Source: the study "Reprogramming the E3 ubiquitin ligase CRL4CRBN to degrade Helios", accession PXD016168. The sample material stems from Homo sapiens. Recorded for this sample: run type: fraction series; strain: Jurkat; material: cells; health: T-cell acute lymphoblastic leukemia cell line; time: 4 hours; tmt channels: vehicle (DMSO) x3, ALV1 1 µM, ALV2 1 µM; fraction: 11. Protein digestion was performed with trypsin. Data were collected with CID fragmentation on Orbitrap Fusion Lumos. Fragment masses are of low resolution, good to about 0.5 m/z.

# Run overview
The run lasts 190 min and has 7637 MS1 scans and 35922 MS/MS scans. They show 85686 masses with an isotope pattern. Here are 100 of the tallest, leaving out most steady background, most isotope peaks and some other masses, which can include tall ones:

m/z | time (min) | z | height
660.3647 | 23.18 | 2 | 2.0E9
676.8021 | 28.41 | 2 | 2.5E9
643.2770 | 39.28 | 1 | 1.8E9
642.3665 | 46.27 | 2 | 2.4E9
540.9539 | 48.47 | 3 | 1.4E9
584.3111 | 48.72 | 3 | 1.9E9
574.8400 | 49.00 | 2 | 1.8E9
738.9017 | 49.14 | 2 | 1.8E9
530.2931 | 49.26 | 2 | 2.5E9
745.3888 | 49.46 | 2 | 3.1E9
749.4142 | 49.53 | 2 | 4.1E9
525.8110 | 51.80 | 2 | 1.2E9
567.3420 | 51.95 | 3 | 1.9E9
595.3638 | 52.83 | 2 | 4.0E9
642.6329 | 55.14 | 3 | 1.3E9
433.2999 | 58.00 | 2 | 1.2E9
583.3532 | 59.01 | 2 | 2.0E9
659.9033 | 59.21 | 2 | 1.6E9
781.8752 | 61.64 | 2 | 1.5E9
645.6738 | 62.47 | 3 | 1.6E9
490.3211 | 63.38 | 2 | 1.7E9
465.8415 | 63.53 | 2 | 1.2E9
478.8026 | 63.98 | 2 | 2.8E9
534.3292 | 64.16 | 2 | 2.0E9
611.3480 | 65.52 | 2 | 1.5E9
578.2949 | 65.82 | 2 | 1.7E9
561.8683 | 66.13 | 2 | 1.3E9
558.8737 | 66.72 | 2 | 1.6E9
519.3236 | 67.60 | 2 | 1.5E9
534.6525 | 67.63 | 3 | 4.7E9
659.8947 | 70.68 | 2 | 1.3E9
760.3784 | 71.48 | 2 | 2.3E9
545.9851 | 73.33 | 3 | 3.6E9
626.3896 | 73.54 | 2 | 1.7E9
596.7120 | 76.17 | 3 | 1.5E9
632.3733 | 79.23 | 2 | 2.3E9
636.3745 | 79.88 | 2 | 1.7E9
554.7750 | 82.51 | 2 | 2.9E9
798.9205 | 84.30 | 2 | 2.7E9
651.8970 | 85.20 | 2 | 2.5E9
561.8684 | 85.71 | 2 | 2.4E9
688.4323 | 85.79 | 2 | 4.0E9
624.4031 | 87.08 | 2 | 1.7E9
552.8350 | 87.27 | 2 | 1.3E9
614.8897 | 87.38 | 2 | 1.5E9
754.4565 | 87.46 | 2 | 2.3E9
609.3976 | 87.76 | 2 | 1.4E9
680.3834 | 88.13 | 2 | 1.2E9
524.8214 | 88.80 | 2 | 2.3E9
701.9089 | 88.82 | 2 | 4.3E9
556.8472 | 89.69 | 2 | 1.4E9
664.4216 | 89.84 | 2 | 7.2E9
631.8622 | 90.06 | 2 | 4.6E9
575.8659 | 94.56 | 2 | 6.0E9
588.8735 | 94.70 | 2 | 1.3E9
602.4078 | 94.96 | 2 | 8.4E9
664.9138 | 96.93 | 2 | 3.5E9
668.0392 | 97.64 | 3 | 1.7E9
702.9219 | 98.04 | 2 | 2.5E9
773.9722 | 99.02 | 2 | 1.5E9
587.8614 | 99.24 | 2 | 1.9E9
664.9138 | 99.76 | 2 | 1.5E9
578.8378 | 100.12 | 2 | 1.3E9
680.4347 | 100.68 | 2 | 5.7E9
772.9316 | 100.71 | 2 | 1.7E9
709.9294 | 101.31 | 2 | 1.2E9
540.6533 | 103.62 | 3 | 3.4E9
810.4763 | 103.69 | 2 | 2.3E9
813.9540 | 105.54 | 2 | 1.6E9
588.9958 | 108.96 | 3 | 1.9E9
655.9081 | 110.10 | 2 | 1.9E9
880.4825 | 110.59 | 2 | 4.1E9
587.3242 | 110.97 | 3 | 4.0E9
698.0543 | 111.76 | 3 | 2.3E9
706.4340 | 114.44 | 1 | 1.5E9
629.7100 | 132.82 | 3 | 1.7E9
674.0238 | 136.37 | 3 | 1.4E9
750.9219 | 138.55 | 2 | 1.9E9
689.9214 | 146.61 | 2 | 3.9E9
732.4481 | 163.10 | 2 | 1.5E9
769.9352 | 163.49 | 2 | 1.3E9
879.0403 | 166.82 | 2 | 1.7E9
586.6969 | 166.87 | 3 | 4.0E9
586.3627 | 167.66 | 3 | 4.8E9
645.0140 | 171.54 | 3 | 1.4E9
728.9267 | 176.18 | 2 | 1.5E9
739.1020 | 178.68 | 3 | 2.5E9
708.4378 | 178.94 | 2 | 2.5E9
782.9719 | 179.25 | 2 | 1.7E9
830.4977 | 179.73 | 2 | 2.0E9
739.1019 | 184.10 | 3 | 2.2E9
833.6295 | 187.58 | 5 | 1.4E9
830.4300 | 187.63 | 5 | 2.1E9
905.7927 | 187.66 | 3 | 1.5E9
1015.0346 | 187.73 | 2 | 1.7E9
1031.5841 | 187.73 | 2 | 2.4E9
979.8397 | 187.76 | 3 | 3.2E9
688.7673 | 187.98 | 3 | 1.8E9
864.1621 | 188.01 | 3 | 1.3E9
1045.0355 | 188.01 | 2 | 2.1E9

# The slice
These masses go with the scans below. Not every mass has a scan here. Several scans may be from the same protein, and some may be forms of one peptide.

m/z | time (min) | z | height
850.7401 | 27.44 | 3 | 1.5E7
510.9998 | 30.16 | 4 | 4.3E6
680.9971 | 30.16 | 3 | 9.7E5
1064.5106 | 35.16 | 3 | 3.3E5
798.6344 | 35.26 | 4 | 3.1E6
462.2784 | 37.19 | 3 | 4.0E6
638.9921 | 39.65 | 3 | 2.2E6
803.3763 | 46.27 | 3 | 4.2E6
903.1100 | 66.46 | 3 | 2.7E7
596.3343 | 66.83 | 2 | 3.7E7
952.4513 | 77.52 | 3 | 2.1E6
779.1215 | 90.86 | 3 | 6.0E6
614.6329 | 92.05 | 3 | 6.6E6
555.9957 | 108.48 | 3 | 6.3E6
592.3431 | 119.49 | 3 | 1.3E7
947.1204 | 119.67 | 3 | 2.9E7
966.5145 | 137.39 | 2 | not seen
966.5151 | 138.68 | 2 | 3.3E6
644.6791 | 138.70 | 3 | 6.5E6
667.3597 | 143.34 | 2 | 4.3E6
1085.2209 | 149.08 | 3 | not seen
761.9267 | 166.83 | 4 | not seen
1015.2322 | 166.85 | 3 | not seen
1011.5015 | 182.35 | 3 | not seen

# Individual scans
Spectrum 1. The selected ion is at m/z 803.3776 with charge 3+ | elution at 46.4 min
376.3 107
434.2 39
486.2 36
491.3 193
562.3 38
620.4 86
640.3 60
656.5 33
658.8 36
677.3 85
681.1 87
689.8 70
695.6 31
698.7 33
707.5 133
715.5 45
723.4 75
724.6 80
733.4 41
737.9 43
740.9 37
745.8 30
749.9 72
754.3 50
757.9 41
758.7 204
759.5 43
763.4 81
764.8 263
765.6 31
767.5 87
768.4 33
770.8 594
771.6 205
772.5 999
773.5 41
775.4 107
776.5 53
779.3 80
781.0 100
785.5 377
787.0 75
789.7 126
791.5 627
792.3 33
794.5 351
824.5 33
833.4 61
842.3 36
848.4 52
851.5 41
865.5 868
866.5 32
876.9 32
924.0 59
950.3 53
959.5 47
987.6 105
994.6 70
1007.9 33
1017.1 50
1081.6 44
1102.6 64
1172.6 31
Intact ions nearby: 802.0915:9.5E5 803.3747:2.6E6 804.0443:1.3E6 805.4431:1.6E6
Top hit: [TMT6plex]-SSSADSTPS[Phospho]PTSSLSSEDK[TMT6plex]
Confidence in the match: very likely
Other possibilities: none in contention
From: Protein Daple (CCDC88C, Q9P219)
Peak labels:
376.3	y1 +K[TMT6plex]
620.4	y3 +ED
707.5	y4 +S
794.5	y5 +S
994.6	y7 +SL
1081.6	y8 +S
640.3	y10++ +PT
772.5	y12++ +PS[Phospho]
924.0	y15++ +DST
562.3	b4
677.3	b5 +D
865.5	b7 +ST
851.5	b15++
1017.1	b18++ +SED
723.4	y12-H3PO4++
763.4	y12-H2O++
491.3	y2 or b3
770.8	precursor-H3PO4+++

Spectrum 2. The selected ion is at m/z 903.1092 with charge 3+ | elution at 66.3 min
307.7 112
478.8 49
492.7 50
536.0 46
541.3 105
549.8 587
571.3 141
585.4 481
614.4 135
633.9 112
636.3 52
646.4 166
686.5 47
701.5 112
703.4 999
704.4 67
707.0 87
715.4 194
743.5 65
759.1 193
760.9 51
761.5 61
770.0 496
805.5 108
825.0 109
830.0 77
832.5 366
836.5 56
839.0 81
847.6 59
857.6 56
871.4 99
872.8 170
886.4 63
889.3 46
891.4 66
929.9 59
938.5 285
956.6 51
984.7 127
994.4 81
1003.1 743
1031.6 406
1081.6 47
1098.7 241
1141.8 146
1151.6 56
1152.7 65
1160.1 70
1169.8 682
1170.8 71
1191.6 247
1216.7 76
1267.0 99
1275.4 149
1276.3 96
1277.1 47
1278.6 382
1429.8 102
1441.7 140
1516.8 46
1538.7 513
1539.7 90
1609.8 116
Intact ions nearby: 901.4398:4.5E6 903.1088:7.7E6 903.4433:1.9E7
Top hit: [TMT6plex]-LRDEQLNAPYSC[Carbamidomethyl]QAEGPC[Carbamidomethyl]LTR
Confidence in the match: near certain
Other possibilities: none in contention
From: Threonine--tRNA ligase 2, cytoplasmic (TARS3, A2RTX5)
Peak labels:
646.4	y5
703.4	y6 +G
832.5	y7 +E
1031.6	y9 +QA
1191.6	y10 +C[Carbamidomethyl]
1278.6	y11 +S
1441.7	y12 +Y
1538.7	y13 +P
770.0	y13++
1609.8	y14 +A
805.5	y14++
614.4	b3 +[TMT6plex]-LRD
307.7	b3++
743.5	b4 +E
871.4	b5 +Q
984.7	b6 +L
1098.7	b7 +N
549.8	b7++
1169.8	b8 +A
585.4	b8++
633.9	b9++ +P
1429.8	b10 +Y
715.4	b10++
1516.8	b11 +S
759.1	b11++
839.0	b12++ +C[Carbamidomethyl]
938.5	b14++ +QA
1003.1	b15++ +E
1160.1	b18++ +GPC[Carbamidomethyl]
1216.7	b19++ +L
686.5	y6-NH3
886.4	y8-NH3
760.9	y13-H2O++
1081.6	b7-NH3
1152.7	b8-NH3
830.0	b12-H2O++
956.6	a6
1141.8	a8
704.4	y6 iso1
1170.8	b8 iso1
1539.7	y13 iso1

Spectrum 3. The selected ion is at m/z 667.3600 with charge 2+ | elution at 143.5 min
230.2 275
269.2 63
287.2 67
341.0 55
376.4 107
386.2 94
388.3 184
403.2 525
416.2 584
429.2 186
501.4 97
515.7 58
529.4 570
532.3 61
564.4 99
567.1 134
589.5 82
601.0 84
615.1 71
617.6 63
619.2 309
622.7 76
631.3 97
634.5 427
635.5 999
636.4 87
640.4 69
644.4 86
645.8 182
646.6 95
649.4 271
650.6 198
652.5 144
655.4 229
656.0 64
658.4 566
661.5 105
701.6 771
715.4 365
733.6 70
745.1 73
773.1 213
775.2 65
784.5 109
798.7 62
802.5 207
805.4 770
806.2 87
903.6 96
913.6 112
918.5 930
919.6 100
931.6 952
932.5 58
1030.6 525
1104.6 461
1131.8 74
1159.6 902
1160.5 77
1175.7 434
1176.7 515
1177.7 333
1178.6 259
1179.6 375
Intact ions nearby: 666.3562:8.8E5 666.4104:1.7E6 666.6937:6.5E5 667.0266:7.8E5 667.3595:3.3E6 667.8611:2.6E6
Top hit: [TMT6plex]-WLWSEVER
Confidence in the match: near certain
Other possibilities: none in contention
From: Threonine--tRNA ligase 2, cytoplasmic (TARS3, A2RTX5)
Peak labels:
532.3	y4
619.2	y5 +S
805.4	y6 +W
918.5	y7 +L
416.2	b1 +[TMT6plex]-W
529.4	b2 +L
715.4	b3 +W
802.5	b4 +S
931.6	b5 +E
1030.6	b6 +V
1159.6	b7 +E
287.2	y2-NH3
386.2	y3-NH3
784.5	b4-H2O
913.6	b5-H2O
388.3	a1
501.4	a2
903.6	a5
403.2	y3 or y6++
658.4	precursor-H2O++
806.2	y6 iso1
919.6	y7 iso1
932.5	b5 iso1
1160.5	b7 iso1

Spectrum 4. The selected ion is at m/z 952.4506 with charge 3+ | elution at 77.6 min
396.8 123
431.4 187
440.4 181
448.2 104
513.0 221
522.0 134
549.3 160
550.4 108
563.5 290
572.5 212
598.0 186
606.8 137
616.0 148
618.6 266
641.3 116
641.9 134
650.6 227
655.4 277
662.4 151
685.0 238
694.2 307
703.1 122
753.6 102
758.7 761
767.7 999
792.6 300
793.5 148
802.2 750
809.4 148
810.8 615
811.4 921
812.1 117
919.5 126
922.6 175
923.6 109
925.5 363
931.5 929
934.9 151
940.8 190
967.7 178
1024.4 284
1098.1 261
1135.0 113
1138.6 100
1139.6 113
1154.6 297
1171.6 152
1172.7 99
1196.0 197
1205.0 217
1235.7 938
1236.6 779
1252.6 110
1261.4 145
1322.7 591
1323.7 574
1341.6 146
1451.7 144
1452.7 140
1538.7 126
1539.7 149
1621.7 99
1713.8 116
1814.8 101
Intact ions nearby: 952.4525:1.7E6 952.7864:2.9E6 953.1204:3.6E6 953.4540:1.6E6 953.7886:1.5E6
Top hit: [TMT6plex]-EAGPAHSYTSSSESPSELM[Oxidation]LTLC[Carbamidomethyl]R
Confidence in the match: near certain
Other possibilities: none in contention
From: E1A-binding protein p400 (EP400, Q96L91)
Peak labels:
448.2	y3 +LC[Carbamidomethyl]R
549.3	y4 +T
662.4	y5 +L
809.4	y6 +M[Oxidation]
922.6	y7 +L
1138.6	y9 +SE
1235.7	y10 +P
618.6	y10++
1322.7	y11 +S
1451.7	y12 +E
1538.7	y13 +S
655.4	b5
792.6	b6 +H
396.8	b6++
440.4	b7++ +S
522.0	b8++ +Y
572.5	b9++ +T
616.0	b10++ +S
703.1	b12++ +SS
767.7	b13++ +E
810.8	b14++ +S
967.7	b17++ +PSE
1261.4	b22++
694.2	b12-H2O++
802.2	b14-H2O++
793.5	b6 iso1
923.6	y7 iso1
1236.6	y10 iso1
1323.7	y11 iso1
1452.7	y12 iso1
1539.7	y13 iso1

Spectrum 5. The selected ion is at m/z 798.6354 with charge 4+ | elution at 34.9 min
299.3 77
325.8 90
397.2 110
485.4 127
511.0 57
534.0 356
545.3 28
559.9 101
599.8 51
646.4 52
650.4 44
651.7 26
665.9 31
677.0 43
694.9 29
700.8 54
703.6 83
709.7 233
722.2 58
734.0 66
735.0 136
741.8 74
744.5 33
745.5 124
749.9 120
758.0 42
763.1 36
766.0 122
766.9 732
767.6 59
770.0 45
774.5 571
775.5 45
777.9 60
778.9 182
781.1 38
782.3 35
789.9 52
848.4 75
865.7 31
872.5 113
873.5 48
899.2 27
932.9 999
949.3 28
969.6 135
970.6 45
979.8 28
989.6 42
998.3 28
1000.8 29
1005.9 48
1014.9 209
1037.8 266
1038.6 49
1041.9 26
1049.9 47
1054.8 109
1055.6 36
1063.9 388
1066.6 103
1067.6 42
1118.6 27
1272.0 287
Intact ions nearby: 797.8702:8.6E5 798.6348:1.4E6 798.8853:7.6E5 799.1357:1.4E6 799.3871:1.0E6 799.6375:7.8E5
Top hit: [TMT6plex]-S[Phospho]PRPQQDPARPQEPTMPPPETPSEGR
Confidence in the match: near certain
Other possibilities: none in contention
From: Protein PML (PML, P29590)
Peak labels:
545.3	y5
646.4	y6 +T
872.5	y8 +PE
969.6	y9 +P
485.4	y9++
1066.6	y10 +P
534.0	y10++
763.1	y14++
1037.8	y19++
1272.0	y23++
932.9	y25+++ +PR
397.2	b1 +[TMT6plex]-S[Phospho]
650.4	b3 +PR
1118.6	b7
998.3	b15++
1063.9	b16++ +M
709.7	b16+++
511.0	b7-H3PO4++
949.3	b15-H3PO4++
1014.9	b16-H3PO4++
1054.8	b16-H2O++
774.5	precursor-H3PO4++++
873.5	y8 iso1
970.6	y9 iso1
1067.6	y10 iso1

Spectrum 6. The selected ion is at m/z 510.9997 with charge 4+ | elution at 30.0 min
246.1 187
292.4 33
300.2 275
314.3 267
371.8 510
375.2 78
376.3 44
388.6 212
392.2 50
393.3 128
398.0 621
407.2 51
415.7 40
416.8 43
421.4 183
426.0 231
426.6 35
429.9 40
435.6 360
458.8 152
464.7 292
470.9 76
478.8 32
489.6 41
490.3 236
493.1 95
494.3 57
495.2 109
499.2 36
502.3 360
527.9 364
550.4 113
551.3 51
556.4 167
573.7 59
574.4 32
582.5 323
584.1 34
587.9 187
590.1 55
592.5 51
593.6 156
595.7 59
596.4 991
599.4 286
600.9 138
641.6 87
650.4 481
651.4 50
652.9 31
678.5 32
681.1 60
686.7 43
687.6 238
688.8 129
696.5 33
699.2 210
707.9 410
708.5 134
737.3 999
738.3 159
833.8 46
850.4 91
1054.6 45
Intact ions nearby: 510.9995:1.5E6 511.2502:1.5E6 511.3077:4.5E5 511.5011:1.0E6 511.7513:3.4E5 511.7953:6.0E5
Top hit: [TMT6plex]-YPHDVVNHLSC[Carbamidomethyl]DEAR
Confidence in the match: near certain
Other possibilities: none in contention
From: Sperm acrosome-associated protein 9 (SPACA9, Q96E40)
Peak labels:
246.1	y2 +AR
375.2	y3 +E
737.3	y6 +SC[Carbamidomethyl]D
850.4	y7 +L
426.0	y7++
600.9	y10++ +VNH
707.9	y12++ +DV
393.3	b1 +[TMT6plex]-Y
314.3	b3++ +PH
371.8	b4++ +D
421.4	b5++ +V
470.9	b6++ +V
1054.6	b7 +N
527.9	b7++
596.4	b8++ +H
398.0	b8+++
652.9	b9++ +L
435.6	b9+++
696.5	b10++ +S
464.7	b10+++
556.4	b12+++ +C[Carbamidomethyl]D
416.8	y7-H2O++
687.6	b10-H2O++
490.3	b2 or y4
550.4	y14+++ or b12-H2O+++
599.4	a3 or b13+++
650.4	y11++ or y5
738.3	y6 iso1

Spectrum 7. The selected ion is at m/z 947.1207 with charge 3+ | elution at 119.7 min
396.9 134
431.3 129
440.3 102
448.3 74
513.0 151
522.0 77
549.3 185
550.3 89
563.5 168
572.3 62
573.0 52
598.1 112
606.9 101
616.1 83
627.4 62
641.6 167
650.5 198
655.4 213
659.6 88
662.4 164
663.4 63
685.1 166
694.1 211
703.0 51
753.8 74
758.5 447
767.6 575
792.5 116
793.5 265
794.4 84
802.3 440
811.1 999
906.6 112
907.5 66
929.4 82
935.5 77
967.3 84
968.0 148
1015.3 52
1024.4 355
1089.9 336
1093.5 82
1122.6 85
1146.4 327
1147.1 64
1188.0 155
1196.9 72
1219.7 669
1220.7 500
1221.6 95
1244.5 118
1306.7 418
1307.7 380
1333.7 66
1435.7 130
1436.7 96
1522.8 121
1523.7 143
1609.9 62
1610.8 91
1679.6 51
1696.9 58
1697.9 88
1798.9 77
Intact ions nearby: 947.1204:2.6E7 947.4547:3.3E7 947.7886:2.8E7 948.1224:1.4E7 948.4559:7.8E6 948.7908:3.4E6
Relative to scan 4, the neutral mass is about 15.99 Da lighter. Shared peaks include scan 4's b9++, b10++, b12++, b13++, b14++, y3, y4 and y5. Shifted by that mass: that scan's y6 to 793.5, y7 to 906.6, y9 to 1122.6, y10 to 1219.7, y11 to 1306.7.
Top hit: [TMT6plex]-EAGPAHSYTSSSESPSELMLTLC[Carbamidomethyl]R
Confidence in the match: near certain
Other possibilities: none in contention
From: E1A-binding protein p400 (EP400, Q96L91)
Peak labels:
448.3	y3 +LC[Carbamidomethyl]R
549.3	y4 +T
662.4	y5 +L
793.5	y6 +M
906.6	y7 +L
1122.6	y9 +SE
1219.7	y10 +P
1306.7	y11 +S
1435.7	y12 +E
1522.8	y13 +S
1609.9	y14 +S
1696.9	y15 +S
655.4	b5
792.5	b6 +H
396.9	b6++
440.3	b7++ +S
522.0	b8++ +Y
572.3	b9++ +T
616.1	b10++ +S
659.6	b11++ +S
703.0	b12++ +S
767.6	b13++ +E
811.1	b14++ +S
1089.9	b19++
1146.4	b20++ +L
431.3	y3-NH3
694.1	b12-H2O++
758.5	b13-H2O++
627.4	a5
1024.4	y18++ or b18++
550.3	y4 iso1
663.4	y5 iso1
794.4	y6 iso1
907.5	y7 iso1
1220.7	y10 iso1
1307.7	y11 iso1
1436.7	y12 iso1
1523.7	y13 iso1

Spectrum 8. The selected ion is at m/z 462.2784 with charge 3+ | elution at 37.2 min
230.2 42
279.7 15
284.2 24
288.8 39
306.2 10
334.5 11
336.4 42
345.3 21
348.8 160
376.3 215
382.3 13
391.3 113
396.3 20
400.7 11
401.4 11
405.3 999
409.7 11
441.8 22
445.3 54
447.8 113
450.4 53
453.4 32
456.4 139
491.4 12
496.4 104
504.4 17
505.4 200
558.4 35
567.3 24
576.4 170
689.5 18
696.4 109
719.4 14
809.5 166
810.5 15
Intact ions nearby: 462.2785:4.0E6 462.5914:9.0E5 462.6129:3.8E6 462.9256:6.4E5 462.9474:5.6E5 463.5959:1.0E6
Top hit: [TMT6plex]-HEAELLSK[TMT6plex]
Confidence in the match: near certain
Other possibilities: none in contention
From: E1A-binding protein p400 (EP400, Q96L91)
Peak labels:
376.3	y1 +K[TMT6plex]
576.4	y3 +LS
288.8	y3++
689.5	y4 +L
345.3	y4++
496.4	b2 +[TMT6plex]-HE
567.3	b3 +A
284.2	b3++
696.4	b4 +E
348.8	b4++
809.5	b5 +L
405.3	b5++
505.4	b7++ +LS
558.4	y3-H2O
336.4	y4-H2O++
456.4	precursor-H2O+++
810.5	b5 iso1

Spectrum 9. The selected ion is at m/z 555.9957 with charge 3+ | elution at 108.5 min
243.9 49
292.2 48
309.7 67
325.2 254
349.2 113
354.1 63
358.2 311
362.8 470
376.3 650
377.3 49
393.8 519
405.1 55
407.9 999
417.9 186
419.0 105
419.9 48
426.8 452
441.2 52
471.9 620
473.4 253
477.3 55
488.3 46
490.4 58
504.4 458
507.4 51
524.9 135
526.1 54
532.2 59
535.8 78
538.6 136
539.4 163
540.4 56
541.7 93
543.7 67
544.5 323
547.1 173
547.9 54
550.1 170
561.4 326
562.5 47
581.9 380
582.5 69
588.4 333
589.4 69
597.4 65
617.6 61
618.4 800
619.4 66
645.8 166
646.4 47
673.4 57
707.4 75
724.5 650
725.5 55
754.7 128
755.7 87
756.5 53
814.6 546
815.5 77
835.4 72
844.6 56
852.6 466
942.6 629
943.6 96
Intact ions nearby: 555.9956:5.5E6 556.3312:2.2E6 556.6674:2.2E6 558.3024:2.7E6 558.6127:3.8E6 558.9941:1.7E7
Top hit: [TMT6plex]-LFQPVQYGQK[TMT6plex]
Confidence in the match: near certain
Other possibilities: none in contention
From: E1A-binding protein p400 (EP400, Q96L91)
Peak labels:
376.3	y1 +K[TMT6plex]
504.4	y2 +Q
561.4	y3 +G
724.5	y4 +Y
362.8	y4++
852.6	y5 +Q
426.8	y5++
524.9	y7++ +PV
490.4	b2 +[TMT6plex]-LF
618.4	b3 +Q
814.6	b5 +PV
407.9	b5++
942.6	b6 +Q
471.9	b6++
581.9	b8++ +YG
645.8	b9++ +Q
707.4	y4-NH3
544.5	b7-H2O++
358.2	y1-H2O or b4++
550.1	precursor-H2O+++
377.3	y1 iso1
562.5	y3 iso1
619.4	b3 iso1
725.5	y4 iso1
815.5	b5 iso1
943.6	b6 iso1

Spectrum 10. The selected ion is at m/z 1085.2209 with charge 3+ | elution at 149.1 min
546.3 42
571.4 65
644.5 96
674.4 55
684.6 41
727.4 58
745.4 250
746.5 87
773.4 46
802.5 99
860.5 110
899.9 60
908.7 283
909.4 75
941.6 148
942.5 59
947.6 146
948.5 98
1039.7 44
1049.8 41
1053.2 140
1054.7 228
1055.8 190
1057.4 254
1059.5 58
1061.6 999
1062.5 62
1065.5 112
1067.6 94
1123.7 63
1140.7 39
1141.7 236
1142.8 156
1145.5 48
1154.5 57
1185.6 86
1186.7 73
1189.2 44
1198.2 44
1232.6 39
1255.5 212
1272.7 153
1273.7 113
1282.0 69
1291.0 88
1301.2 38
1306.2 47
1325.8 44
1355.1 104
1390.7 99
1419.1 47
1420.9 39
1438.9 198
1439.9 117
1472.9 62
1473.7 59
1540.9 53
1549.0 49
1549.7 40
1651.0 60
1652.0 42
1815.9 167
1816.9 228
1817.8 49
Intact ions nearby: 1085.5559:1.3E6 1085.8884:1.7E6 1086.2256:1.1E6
Top hit: [TMT6plex]-SQAQTPVLSPSLPDMSLSTHSSVQAGGWR
Confidence in the match: near certain
Other possibilities: none in contention
From: Adenomatous polyposis coli protein (APC, P25054)
Peak labels:
546.3	y5
674.4	y6 +Q
773.4	y7 +V
860.5	y8 +S
947.6	y9 +S
1185.6	y11 +TH
1272.7	y12 +S
1472.9	y14 +SL
802.5	y15++ +M
1815.9	y17 +PD
908.7	y17++
1057.4	y20++ +PSL
1255.5	y24++
644.5	b4
745.4	b5 +T
941.6	b7 +PV
1054.7	b8 +L
1141.7	b9 +S
1325.8	b11 +PS
1438.9	b12 +L
1651.0	b14 +PD
1154.5	b20++
1291.0	b23++ +SSV
1355.1	b24++ +Q
1419.1	b26++ +AG
1067.6	y10-NH3
727.4	b5-H2O
1123.7	b9-H2O
1420.9	b12-H2O
746.5	b5 iso1
942.5	b7 iso1
948.5	y9 iso1
1055.8	b8 iso1
1142.8	b9 iso1
1186.7	y11 iso1
1273.7	y12 iso1
1439.9	b12 iso1
1473.7	y14 iso1
1652.0	b14 iso1
1816.9	y17 iso1

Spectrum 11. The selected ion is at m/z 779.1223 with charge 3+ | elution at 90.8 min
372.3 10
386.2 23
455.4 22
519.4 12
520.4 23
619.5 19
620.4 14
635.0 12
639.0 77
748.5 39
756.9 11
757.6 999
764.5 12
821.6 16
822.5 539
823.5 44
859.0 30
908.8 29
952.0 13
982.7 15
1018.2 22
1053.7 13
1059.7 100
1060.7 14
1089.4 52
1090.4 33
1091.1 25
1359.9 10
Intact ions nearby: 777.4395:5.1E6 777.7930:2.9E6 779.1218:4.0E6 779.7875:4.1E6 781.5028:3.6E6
Top hit: [TMT6plex]-AAFTSDPK[TMT6plex]PTIEVSGK[TMT6plex]
Confidence in the match: near certain
Other possibilities: none in contention
From: Glutathione reductase, mitochondrial (GSR, P00390)
Peak labels:
520.4	y3 +SGK[TMT6plex]
619.5	y4 +V
748.5	y5 +E
1059.7	y8 +PTI
757.6	y10++ +PK[TMT6plex]
1018.2	y15++
372.3	b2 +[TMT6plex]-AA
519.4	b3 +F
822.5	b6 +TSD
639.0	b8++ +PK[TMT6plex]
908.8	b13++
823.5	b6 iso1
1060.7	y8 iso1

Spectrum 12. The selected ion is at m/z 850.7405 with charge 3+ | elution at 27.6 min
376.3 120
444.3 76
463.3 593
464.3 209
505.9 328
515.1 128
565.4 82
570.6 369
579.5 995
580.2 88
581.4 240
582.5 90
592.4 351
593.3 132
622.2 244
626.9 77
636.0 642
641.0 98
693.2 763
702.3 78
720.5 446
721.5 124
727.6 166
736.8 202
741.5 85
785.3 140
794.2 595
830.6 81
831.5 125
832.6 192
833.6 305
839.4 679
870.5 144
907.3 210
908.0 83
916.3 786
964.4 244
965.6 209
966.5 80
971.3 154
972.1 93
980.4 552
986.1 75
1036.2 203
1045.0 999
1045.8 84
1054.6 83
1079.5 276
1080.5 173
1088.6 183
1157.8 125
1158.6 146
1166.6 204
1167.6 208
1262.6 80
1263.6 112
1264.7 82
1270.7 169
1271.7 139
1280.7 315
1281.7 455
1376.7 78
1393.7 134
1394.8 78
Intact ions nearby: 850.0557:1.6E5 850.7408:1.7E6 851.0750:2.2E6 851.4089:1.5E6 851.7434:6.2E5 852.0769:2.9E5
Top hit: [TMT6plex]-TLHC[Carbamidomethyl]EGTEINSDDEQESK[TMT6plex]
Confidence in the match: near certain
Other possibilities: none in contention
From: Condensin complex subunit 3 (NCAPG, Q9BPX3)
Peak labels:
376.3	y1 +K[TMT6plex]
463.3	y2 +S
592.4	y3 +E
720.5	y4 +Q
964.4	y6 +DE
1079.5	y7 +D
1166.6	y8 +S
1280.7	y9 +N
641.0	y9++
1393.7	y10 +I
444.3	b2 +[TMT6plex]-TL
581.4	b3 +H
741.5	b4 +C[Carbamidomethyl]
870.5	b5 +E
579.5	b8++ +GTE
1270.7	b9 +I
636.0	b9++
693.2	b10++ +N
736.8	b11++ +S
794.2	b12++ +D
916.3	b14++ +DE
1262.6	y9-H2O
1263.6	y9-NH3
1376.7	y10-NH3
626.9	b9-H2O++
727.6	b11-H2O++
582.5	b3 iso1
593.3	y3 iso1
721.5	y4 iso1
1080.5	y7 iso1
1264.7	y9-NH3 iso1
1271.7	b9 iso1
1394.8	y10 iso1

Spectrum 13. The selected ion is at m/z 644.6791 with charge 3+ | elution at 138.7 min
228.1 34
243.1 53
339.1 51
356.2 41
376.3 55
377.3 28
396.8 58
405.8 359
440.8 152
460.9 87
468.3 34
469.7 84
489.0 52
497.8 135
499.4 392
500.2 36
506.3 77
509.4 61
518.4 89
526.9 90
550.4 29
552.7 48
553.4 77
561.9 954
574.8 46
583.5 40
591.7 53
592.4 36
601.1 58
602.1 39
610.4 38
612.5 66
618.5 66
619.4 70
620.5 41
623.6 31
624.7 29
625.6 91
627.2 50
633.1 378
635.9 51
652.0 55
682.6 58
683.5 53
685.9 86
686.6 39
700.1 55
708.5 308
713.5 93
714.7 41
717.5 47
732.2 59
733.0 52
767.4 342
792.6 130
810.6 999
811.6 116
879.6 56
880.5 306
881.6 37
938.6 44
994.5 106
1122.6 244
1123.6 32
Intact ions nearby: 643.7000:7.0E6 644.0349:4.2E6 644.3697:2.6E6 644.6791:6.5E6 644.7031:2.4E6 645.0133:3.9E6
Top hit: [TMT6plex]-FC[Carbamidomethyl]TELNQPTLPNIR
Confidence in the match: near certain
Other possibilities: none in contention
From: Endonuclease/exonuclease/phosphatase family domain-containing protein 1 (EEPD1, Q7L9B9)
Peak labels:
499.4	y4
612.5	y5 +L
713.5	y6 +T
810.6	y7 +P
405.8	y7++
938.6	y8 +Q
469.7	y8++
526.9	y9++ +N
583.5	y10++ +L
767.4	b4
880.5	b5 +L
440.8	b5++
994.5	b6 +N
497.8	b6++
1122.6	b7 +Q
561.9	b7++
717.5	b10++ +PTL
879.6	b13++ +PNI
792.6	y7-H2O
460.9	y8-H2O++
708.5	b10-H2O++
509.4	a2
500.2	y4 iso1
714.7	y6 iso1
811.6	y7 iso1
881.6	b5 iso1
1123.6	b7 iso1

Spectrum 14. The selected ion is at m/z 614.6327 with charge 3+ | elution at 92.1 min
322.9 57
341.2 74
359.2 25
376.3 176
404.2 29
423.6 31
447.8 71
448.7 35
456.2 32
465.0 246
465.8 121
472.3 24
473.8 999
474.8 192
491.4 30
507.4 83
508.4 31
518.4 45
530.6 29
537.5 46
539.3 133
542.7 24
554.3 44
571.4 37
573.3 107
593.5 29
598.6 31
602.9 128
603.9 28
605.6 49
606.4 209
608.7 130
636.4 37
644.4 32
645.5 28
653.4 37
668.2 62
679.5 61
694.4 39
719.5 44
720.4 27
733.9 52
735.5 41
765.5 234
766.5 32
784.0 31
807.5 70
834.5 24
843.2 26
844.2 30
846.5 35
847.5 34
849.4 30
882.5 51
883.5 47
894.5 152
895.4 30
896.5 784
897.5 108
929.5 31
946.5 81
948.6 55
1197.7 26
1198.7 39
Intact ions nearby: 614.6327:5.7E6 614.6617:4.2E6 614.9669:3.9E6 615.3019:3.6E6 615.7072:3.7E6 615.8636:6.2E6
Top hit: [TMT6plex]-C[Carbamidomethyl]VFEMPNEN[Deamidated]DK[TMT6plex]
Confidence in the match: very likely
Other possibilities: none in contention
From: Vesicle-associated membrane protein-associated protein A (VAPA, Q9P0L0)
Peak labels:
376.3	y1 +K[TMT6plex]
491.4	y2 +D
606.4	y3 +N[Deamidated]
735.5	y4 +E
849.4	y5 +N
946.5	y6 +P
473.8	y6++
539.3	y7++ +M
636.4	b3 +[TMT6plex]-C[Carbamidomethyl]VF
765.5	b4 +E
896.5	b5 +M
733.9	b10++
929.5	y6-NH3
465.0	y6-H2O++
608.7	precursor-H2O+++
766.5	b4 iso1
897.5	b5 iso1

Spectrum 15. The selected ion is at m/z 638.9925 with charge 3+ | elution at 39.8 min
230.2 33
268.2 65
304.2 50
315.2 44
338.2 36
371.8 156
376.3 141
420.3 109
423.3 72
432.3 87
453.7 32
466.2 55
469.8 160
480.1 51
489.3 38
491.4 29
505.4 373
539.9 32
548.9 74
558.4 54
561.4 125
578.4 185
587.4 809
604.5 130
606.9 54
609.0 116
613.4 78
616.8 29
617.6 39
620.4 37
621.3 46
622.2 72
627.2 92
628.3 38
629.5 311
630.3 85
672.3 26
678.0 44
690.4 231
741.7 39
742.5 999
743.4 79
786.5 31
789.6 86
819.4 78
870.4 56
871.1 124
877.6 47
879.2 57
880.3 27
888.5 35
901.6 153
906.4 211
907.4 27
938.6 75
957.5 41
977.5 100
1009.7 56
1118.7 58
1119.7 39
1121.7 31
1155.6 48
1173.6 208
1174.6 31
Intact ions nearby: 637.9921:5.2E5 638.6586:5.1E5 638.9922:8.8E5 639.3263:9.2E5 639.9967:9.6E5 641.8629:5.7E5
Top hit: [TMT6plex]-AEQALPVASEEEQER
Confidence in the match: near certain
Other possibilities: none in contention
From: Ankyrin repeat domain-containing protein 20B (ANKRD20A8P, Q5CZ79) (or a close relative)
Peak labels:
304.2	y2 +ER
432.3	y3 +Q
561.4	y4 +E
690.4	y5 +E
819.4	y6 +E
906.4	y7 +S
453.7	y7++
977.5	y8 +A
489.3	y8++
1173.6	y10 +PV
587.4	y10++
558.4	b3 +[TMT6plex]-AEQ
629.5	b4 +A
371.8	b5++ +L
420.3	b6++ +P
938.6	b7 +V
469.8	b7++
1009.7	b8 +A
505.4	b8++
548.9	b9++ +S
613.4	b10++ +E
678.0	b11++ +E
871.1	b14++ +EQE
1155.6	y10-H2O
578.4	y10-H2O++
539.9	b9-H2O++
604.5	b10-H2O++
742.5	b5 or b12++
630.3	b4 iso1
907.4	y7 iso1
1174.6	y10 iso1

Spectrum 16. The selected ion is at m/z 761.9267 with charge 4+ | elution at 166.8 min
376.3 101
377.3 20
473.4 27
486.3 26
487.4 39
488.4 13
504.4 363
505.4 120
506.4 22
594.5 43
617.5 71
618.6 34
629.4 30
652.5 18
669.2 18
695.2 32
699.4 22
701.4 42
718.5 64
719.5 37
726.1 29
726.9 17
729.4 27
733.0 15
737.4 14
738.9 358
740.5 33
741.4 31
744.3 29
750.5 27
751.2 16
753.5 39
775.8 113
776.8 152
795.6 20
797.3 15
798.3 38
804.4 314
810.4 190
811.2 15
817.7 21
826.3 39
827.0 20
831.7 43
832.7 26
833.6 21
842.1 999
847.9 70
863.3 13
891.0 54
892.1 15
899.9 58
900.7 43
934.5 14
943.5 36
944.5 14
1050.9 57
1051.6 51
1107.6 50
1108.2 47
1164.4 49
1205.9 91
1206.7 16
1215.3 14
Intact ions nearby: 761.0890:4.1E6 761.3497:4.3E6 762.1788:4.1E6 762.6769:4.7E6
Top hit: [TMT6plex]-EQ[Deamidated]LQHLETQNVTFSSQILTLQK[TMT6plex]
Confidence in the match: likely
Other possibilities: [TMT6plex]-EQLQ[Deamidated]HLETQNVTFSSQILTLQK[TMT6plex] (long shot)
From: Protein Daple (CCDC88C, Q9P219)
Peak labels, taking the likeliest candidate:
376.3	y1 +K[TMT6plex]
504.4	y2 +Q
617.5	y3 +L
718.5	y4 +T
831.7	y5 +L
729.4	b4
775.8	b11++
943.5	b14++ +TFS
1107.6	b17++ +SQI
486.3	y2-H2O
487.4	y2-NH3
738.9	y11-H2O++
1205.9	b19-H2O++
377.3	y1 iso1
505.4	y2 iso1
618.6	y3 iso1
719.5	y4 iso1
832.7	y5 iso1

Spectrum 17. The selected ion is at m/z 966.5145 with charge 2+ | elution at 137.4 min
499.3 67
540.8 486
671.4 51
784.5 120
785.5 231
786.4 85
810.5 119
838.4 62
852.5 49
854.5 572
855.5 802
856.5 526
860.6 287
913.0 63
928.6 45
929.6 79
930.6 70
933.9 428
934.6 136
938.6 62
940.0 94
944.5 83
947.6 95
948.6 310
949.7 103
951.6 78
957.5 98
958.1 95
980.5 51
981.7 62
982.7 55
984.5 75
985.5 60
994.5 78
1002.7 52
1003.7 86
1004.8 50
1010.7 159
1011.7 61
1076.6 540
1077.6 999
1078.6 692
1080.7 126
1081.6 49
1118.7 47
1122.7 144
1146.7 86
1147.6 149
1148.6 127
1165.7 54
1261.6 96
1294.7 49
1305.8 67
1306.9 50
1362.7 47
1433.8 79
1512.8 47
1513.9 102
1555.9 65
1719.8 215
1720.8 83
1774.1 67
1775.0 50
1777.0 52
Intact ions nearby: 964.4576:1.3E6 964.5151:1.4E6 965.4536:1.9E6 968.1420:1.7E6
The same neutral mass as scan 13, in a different charge state. Shared peaks include scan 13's b6, b7, y4, y7 and y8.
Top hit: [TMT6plex]-FC[Carbamidomethyl]TELNQPTLPNIR
Confidence in the match: very likely
Other possibilities: none in contention
From: Endonuclease/exonuclease/phosphatase family domain-containing protein 1 (EEPD1, Q7L9B9)
Peak labels:
499.3	y4
810.5	y7 +PTL
938.6	y8 +Q
1165.7	y10 +LN
1294.7	y11 +E
1555.9	y13 +C[Carbamidomethyl]T
994.5	b6
1122.7	b7 +Q
1433.8	b10 +PTL
1147.6	y10-H2O
1512.8	b11-H2O
1513.9	b11-NH3
852.5	a5
957.5	precursor-H2O++
1148.6	y10-H2O iso1

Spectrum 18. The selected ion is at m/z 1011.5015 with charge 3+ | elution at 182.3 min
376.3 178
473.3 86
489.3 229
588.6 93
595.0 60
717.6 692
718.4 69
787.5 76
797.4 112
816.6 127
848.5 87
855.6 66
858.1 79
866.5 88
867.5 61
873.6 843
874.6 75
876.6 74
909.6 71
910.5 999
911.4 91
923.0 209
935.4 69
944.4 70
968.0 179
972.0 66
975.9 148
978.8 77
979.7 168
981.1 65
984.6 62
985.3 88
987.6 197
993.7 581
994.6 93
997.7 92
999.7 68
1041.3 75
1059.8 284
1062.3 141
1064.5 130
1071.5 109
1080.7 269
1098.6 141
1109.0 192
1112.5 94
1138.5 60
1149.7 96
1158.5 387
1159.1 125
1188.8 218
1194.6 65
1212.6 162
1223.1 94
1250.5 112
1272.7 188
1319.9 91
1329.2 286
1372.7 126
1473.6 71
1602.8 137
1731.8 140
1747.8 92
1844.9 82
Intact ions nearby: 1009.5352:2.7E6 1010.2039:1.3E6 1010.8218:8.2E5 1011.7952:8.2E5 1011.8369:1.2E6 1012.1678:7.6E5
Top hit: [TMT6plex]-SFDSMISTNC[Carbamidomethyl]TEELEN[Deamidated]AGVEVLK[TMT6plex]
Confidence in the match: near certain
Other possibilities: none in contention
From: Glutathione reductase, mitochondrial (GSR, P00390)
Peak labels:
376.3	y1 +K[TMT6plex]
489.3	y2 +L
588.6	y3 +V
717.6	y4 +E
816.6	y5 +V
873.6	y6 +G
1059.8	y8 +N[Deamidated]A
1188.8	y9 +E
595.0	y9++
968.0	y15++
1062.3	y17++ +ST
797.4	b5
910.5	b6 +I
997.7	b7 +S
1098.6	b8 +T
1212.6	b9 +N
1372.7	b10 +C[Carbamidomethyl]
1473.6	b11 +T
1602.8	b12 +E
1731.8	b13 +E
866.5	b13++
1844.9	b14 +L
923.0	b14++
987.6	b15++ +E
1109.0	b18++ +N[Deamidated]AG
1158.5	b19++ +V
1223.1	b20++ +E
1272.7	b21++ +V
1329.2	b22++ +L
855.6	y6-H2O
1194.6	b9-H2O
1071.5	b17-H2O++
1149.7	b19-H2O++
1080.7	b17++ or b8-H2O
718.4	y4 iso1
874.6	y6 iso1
911.4	b6 iso1

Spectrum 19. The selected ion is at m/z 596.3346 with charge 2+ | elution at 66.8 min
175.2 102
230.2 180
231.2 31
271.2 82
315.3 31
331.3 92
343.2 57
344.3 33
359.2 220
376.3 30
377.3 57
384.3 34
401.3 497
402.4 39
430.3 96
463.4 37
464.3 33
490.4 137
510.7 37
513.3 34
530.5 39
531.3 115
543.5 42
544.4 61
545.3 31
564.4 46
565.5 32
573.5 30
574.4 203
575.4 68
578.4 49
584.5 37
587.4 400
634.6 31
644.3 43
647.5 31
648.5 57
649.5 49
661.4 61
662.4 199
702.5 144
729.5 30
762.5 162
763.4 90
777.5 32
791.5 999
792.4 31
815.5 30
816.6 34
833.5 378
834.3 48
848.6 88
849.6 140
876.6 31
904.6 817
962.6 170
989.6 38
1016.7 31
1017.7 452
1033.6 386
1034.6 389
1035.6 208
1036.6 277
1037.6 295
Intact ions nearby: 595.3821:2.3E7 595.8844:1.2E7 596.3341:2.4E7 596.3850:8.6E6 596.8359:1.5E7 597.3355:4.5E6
Top hit: [TMT6plex]-EATMELLR
Confidence in the match: near certain
Other possibilities: none in contention
From: Protein Daple (CCDC88C, Q9P219)
Peak labels:
175.2	y1 +R
401.3	y3 +LL
530.5	y4 +E
661.4	y5 +M
762.5	y6 +T
833.5	y7 +A
359.2	b1 +[TMT6plex]-E
430.3	b2 +A
531.3	b3 +T
662.4	b4 +M
791.5	b5 +E
904.6	b6 +L
1017.7	b7 +L
271.2	y2-NH3
384.3	y3-NH3
815.5	y7-H2O
816.6	y7-NH3
989.6	a7
331.3	a1 or y5++
587.4	precursor-H2O++
763.4	y6 iso1
792.4	b5 iso1
834.3	y7 iso1

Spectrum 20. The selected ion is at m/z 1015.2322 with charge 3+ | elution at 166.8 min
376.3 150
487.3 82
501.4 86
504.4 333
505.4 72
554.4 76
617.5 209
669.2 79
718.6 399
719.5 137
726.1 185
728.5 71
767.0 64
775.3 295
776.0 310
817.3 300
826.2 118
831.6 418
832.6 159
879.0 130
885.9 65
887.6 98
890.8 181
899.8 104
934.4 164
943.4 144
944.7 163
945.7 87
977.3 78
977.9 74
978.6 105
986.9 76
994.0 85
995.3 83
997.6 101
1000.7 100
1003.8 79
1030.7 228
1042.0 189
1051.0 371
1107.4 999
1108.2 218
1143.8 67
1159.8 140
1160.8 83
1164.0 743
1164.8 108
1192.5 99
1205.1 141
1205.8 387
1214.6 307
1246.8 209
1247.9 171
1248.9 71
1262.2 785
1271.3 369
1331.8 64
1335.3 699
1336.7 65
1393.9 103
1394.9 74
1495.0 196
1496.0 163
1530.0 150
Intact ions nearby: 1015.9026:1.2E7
Top hit: [TMT6plex]-EQLQHLETQNVTFSSQILTLQK[TMT6plex]
Confidence in the match: near certain
Other possibilities: none in contention
From: Protein Daple (CCDC88C, Q9P219)
Peak labels:
376.3	y1 +K[TMT6plex]
504.4	y2 +Q
617.5	y3 +L
718.6	y4 +T
831.6	y5 +L
944.7	y6 +I
1159.8	y8 +SQ
1246.8	y9 +S
1393.9	y10 +F
1495.0	y11 +T
487.3	b2 +[TMT6plex]-EQ
728.5	b4 +LQ
978.6	b6 +HL
554.4	b7++ +E
1336.7	b9 +TQ
669.2	b9++
726.1	b10++ +N
775.3	b11++ +V
826.2	b12++ +T
899.8	b13++ +F
943.4	b14++ +S
986.9	b15++ +S
1051.0	b16++ +Q
1107.4	b17++ +I
1164.0	b18++ +L
1214.6	b19++ +T
817.3	b12-H2O++
890.8	b13-H2O++
1205.1	b19-H2O++
505.4	y2 iso1
719.5	y4 iso1
832.6	y5 iso1
945.7	y6 iso1
1160.8	y8 iso1
1247.9	y9 iso1
1394.9	y10 iso1
1496.0	y11 iso1

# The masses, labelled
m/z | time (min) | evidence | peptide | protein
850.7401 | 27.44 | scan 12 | [TMT6plex]-TLHC[Carbamidomethyl]EGTEINSDDEQESK[TMT6plex] | NCAPG
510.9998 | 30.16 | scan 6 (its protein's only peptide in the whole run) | [TMT6plex]-YPHDVVNHLSC[Carbamidomethyl]DEAR | SPACA9 (rests on one peptide)
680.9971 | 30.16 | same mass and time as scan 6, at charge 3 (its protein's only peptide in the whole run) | [TMT6plex]-YPHDVVNHLSC[Carbamidomethyl]DEAR | SPACA9 (rests on one peptide)
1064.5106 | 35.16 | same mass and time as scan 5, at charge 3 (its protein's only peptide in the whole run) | [TMT6plex]-S[Phospho]PRPQQDPARPQEPTMPPPETPSEGR | PML (rests on one peptide)
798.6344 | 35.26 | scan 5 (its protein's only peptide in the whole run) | [TMT6plex]-S[Phospho]PRPQQDPARPQEPTMPPPETPSEGR | PML (rests on one peptide)
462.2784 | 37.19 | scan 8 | [TMT6plex]-HEAELLSK[TMT6plex] | EP400
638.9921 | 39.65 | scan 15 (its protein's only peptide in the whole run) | [TMT6plex]-AEQALPVASEEEQER | ANKRD20A8P (or a close relative) (rests on one peptide)
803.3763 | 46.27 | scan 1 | [TMT6plex]-SSSADSTPS[Phospho]PTSSLSSEDK[TMT6plex] | CCDC88C
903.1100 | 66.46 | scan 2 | [TMT6plex]-LRDEQLNAPYSC[Carbamidomethyl]QAEGPC[Carbamidomethyl]LTR | TARS3
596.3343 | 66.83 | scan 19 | [TMT6plex]-EATMELLR | CCDC88C
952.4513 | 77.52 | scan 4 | [TMT6plex]-EAGPAHSYTSSSESPSELM[Oxidation]LTLC[Carbamidomethyl]R | EP400
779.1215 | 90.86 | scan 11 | [TMT6plex]-AAFTSDPK[TMT6plex]PTIEVSGK[TMT6plex] | GSR
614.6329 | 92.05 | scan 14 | [TMT6plex]-C[Carbamidomethyl]VFEMPNEN[Deamidated]DK[TMT6plex] | VAPA
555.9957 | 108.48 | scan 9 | [TMT6plex]-LFQPVQYGQK[TMT6plex] | EP400
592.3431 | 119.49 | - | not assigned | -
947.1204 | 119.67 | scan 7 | [TMT6plex]-EAGPAHSYTSSSESPSELMLTLC[Carbamidomethyl]R | EP400
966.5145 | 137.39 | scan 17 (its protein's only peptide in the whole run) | [TMT6plex]-FC[Carbamidomethyl]TELNQPTLPNIR | EEPD1 (rests on one peptide)
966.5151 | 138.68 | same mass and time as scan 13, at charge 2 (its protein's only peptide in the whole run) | [TMT6plex]-FC[Carbamidomethyl]TELNQPTLPNIR | EEPD1 (rests on one peptide)
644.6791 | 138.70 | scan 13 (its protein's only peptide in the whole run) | [TMT6plex]-FC[Carbamidomethyl]TELNQPTLPNIR | EEPD1 (rests on one peptide)
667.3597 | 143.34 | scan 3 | [TMT6plex]-WLWSEVER | TARS3
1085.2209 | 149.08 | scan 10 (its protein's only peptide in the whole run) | [TMT6plex]-SQAQTPVLSPSLPDMSLSTHSSVQAGGWR | APC (rests on one peptide)
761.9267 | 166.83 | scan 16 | [TMT6plex]-EQ[Deamidated]LQHLETQNVTFSSQILTLQK[TMT6plex] (uncertain) | CCDC88C
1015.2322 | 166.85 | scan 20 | [TMT6plex]-EQLQHLETQNVTFSSQILTLQK[TMT6plex] | CCDC88C
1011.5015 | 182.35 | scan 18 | [TMT6plex]-SFDSMISTNC[Carbamidomethyl]TEELEN[Deamidated]AGVEVLK[TMT6plex] | GSR

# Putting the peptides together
- Scans 1, 16, 19 and 20: 3 peptides of Protein Daple (CCDC88C, Q9P219). These scans cover residues 231-249, 1047-1054 and 1078-1099 of its 2028 residues.
- Scans 2 and 3: 2 peptides of Threonine--tRNA ligase 2, cytoplasmic (TARS3, A2RTX5). These scans cover residues 24-52 of its 802 residues.
- Scans 4, 7, 8 and 9: 3 peptides of E1A-binding protein p400 (EP400, Q96L91). These scans cover residues 1425-1432, 1463-1472 and 1796-1819 of its 3159 residues.
- Scans 11 and 18: 2 peptides of Glutathione reductase, mitochondrial (GSR, P00390). These scans cover residues 174-189 and 269-291 of its 522 residues.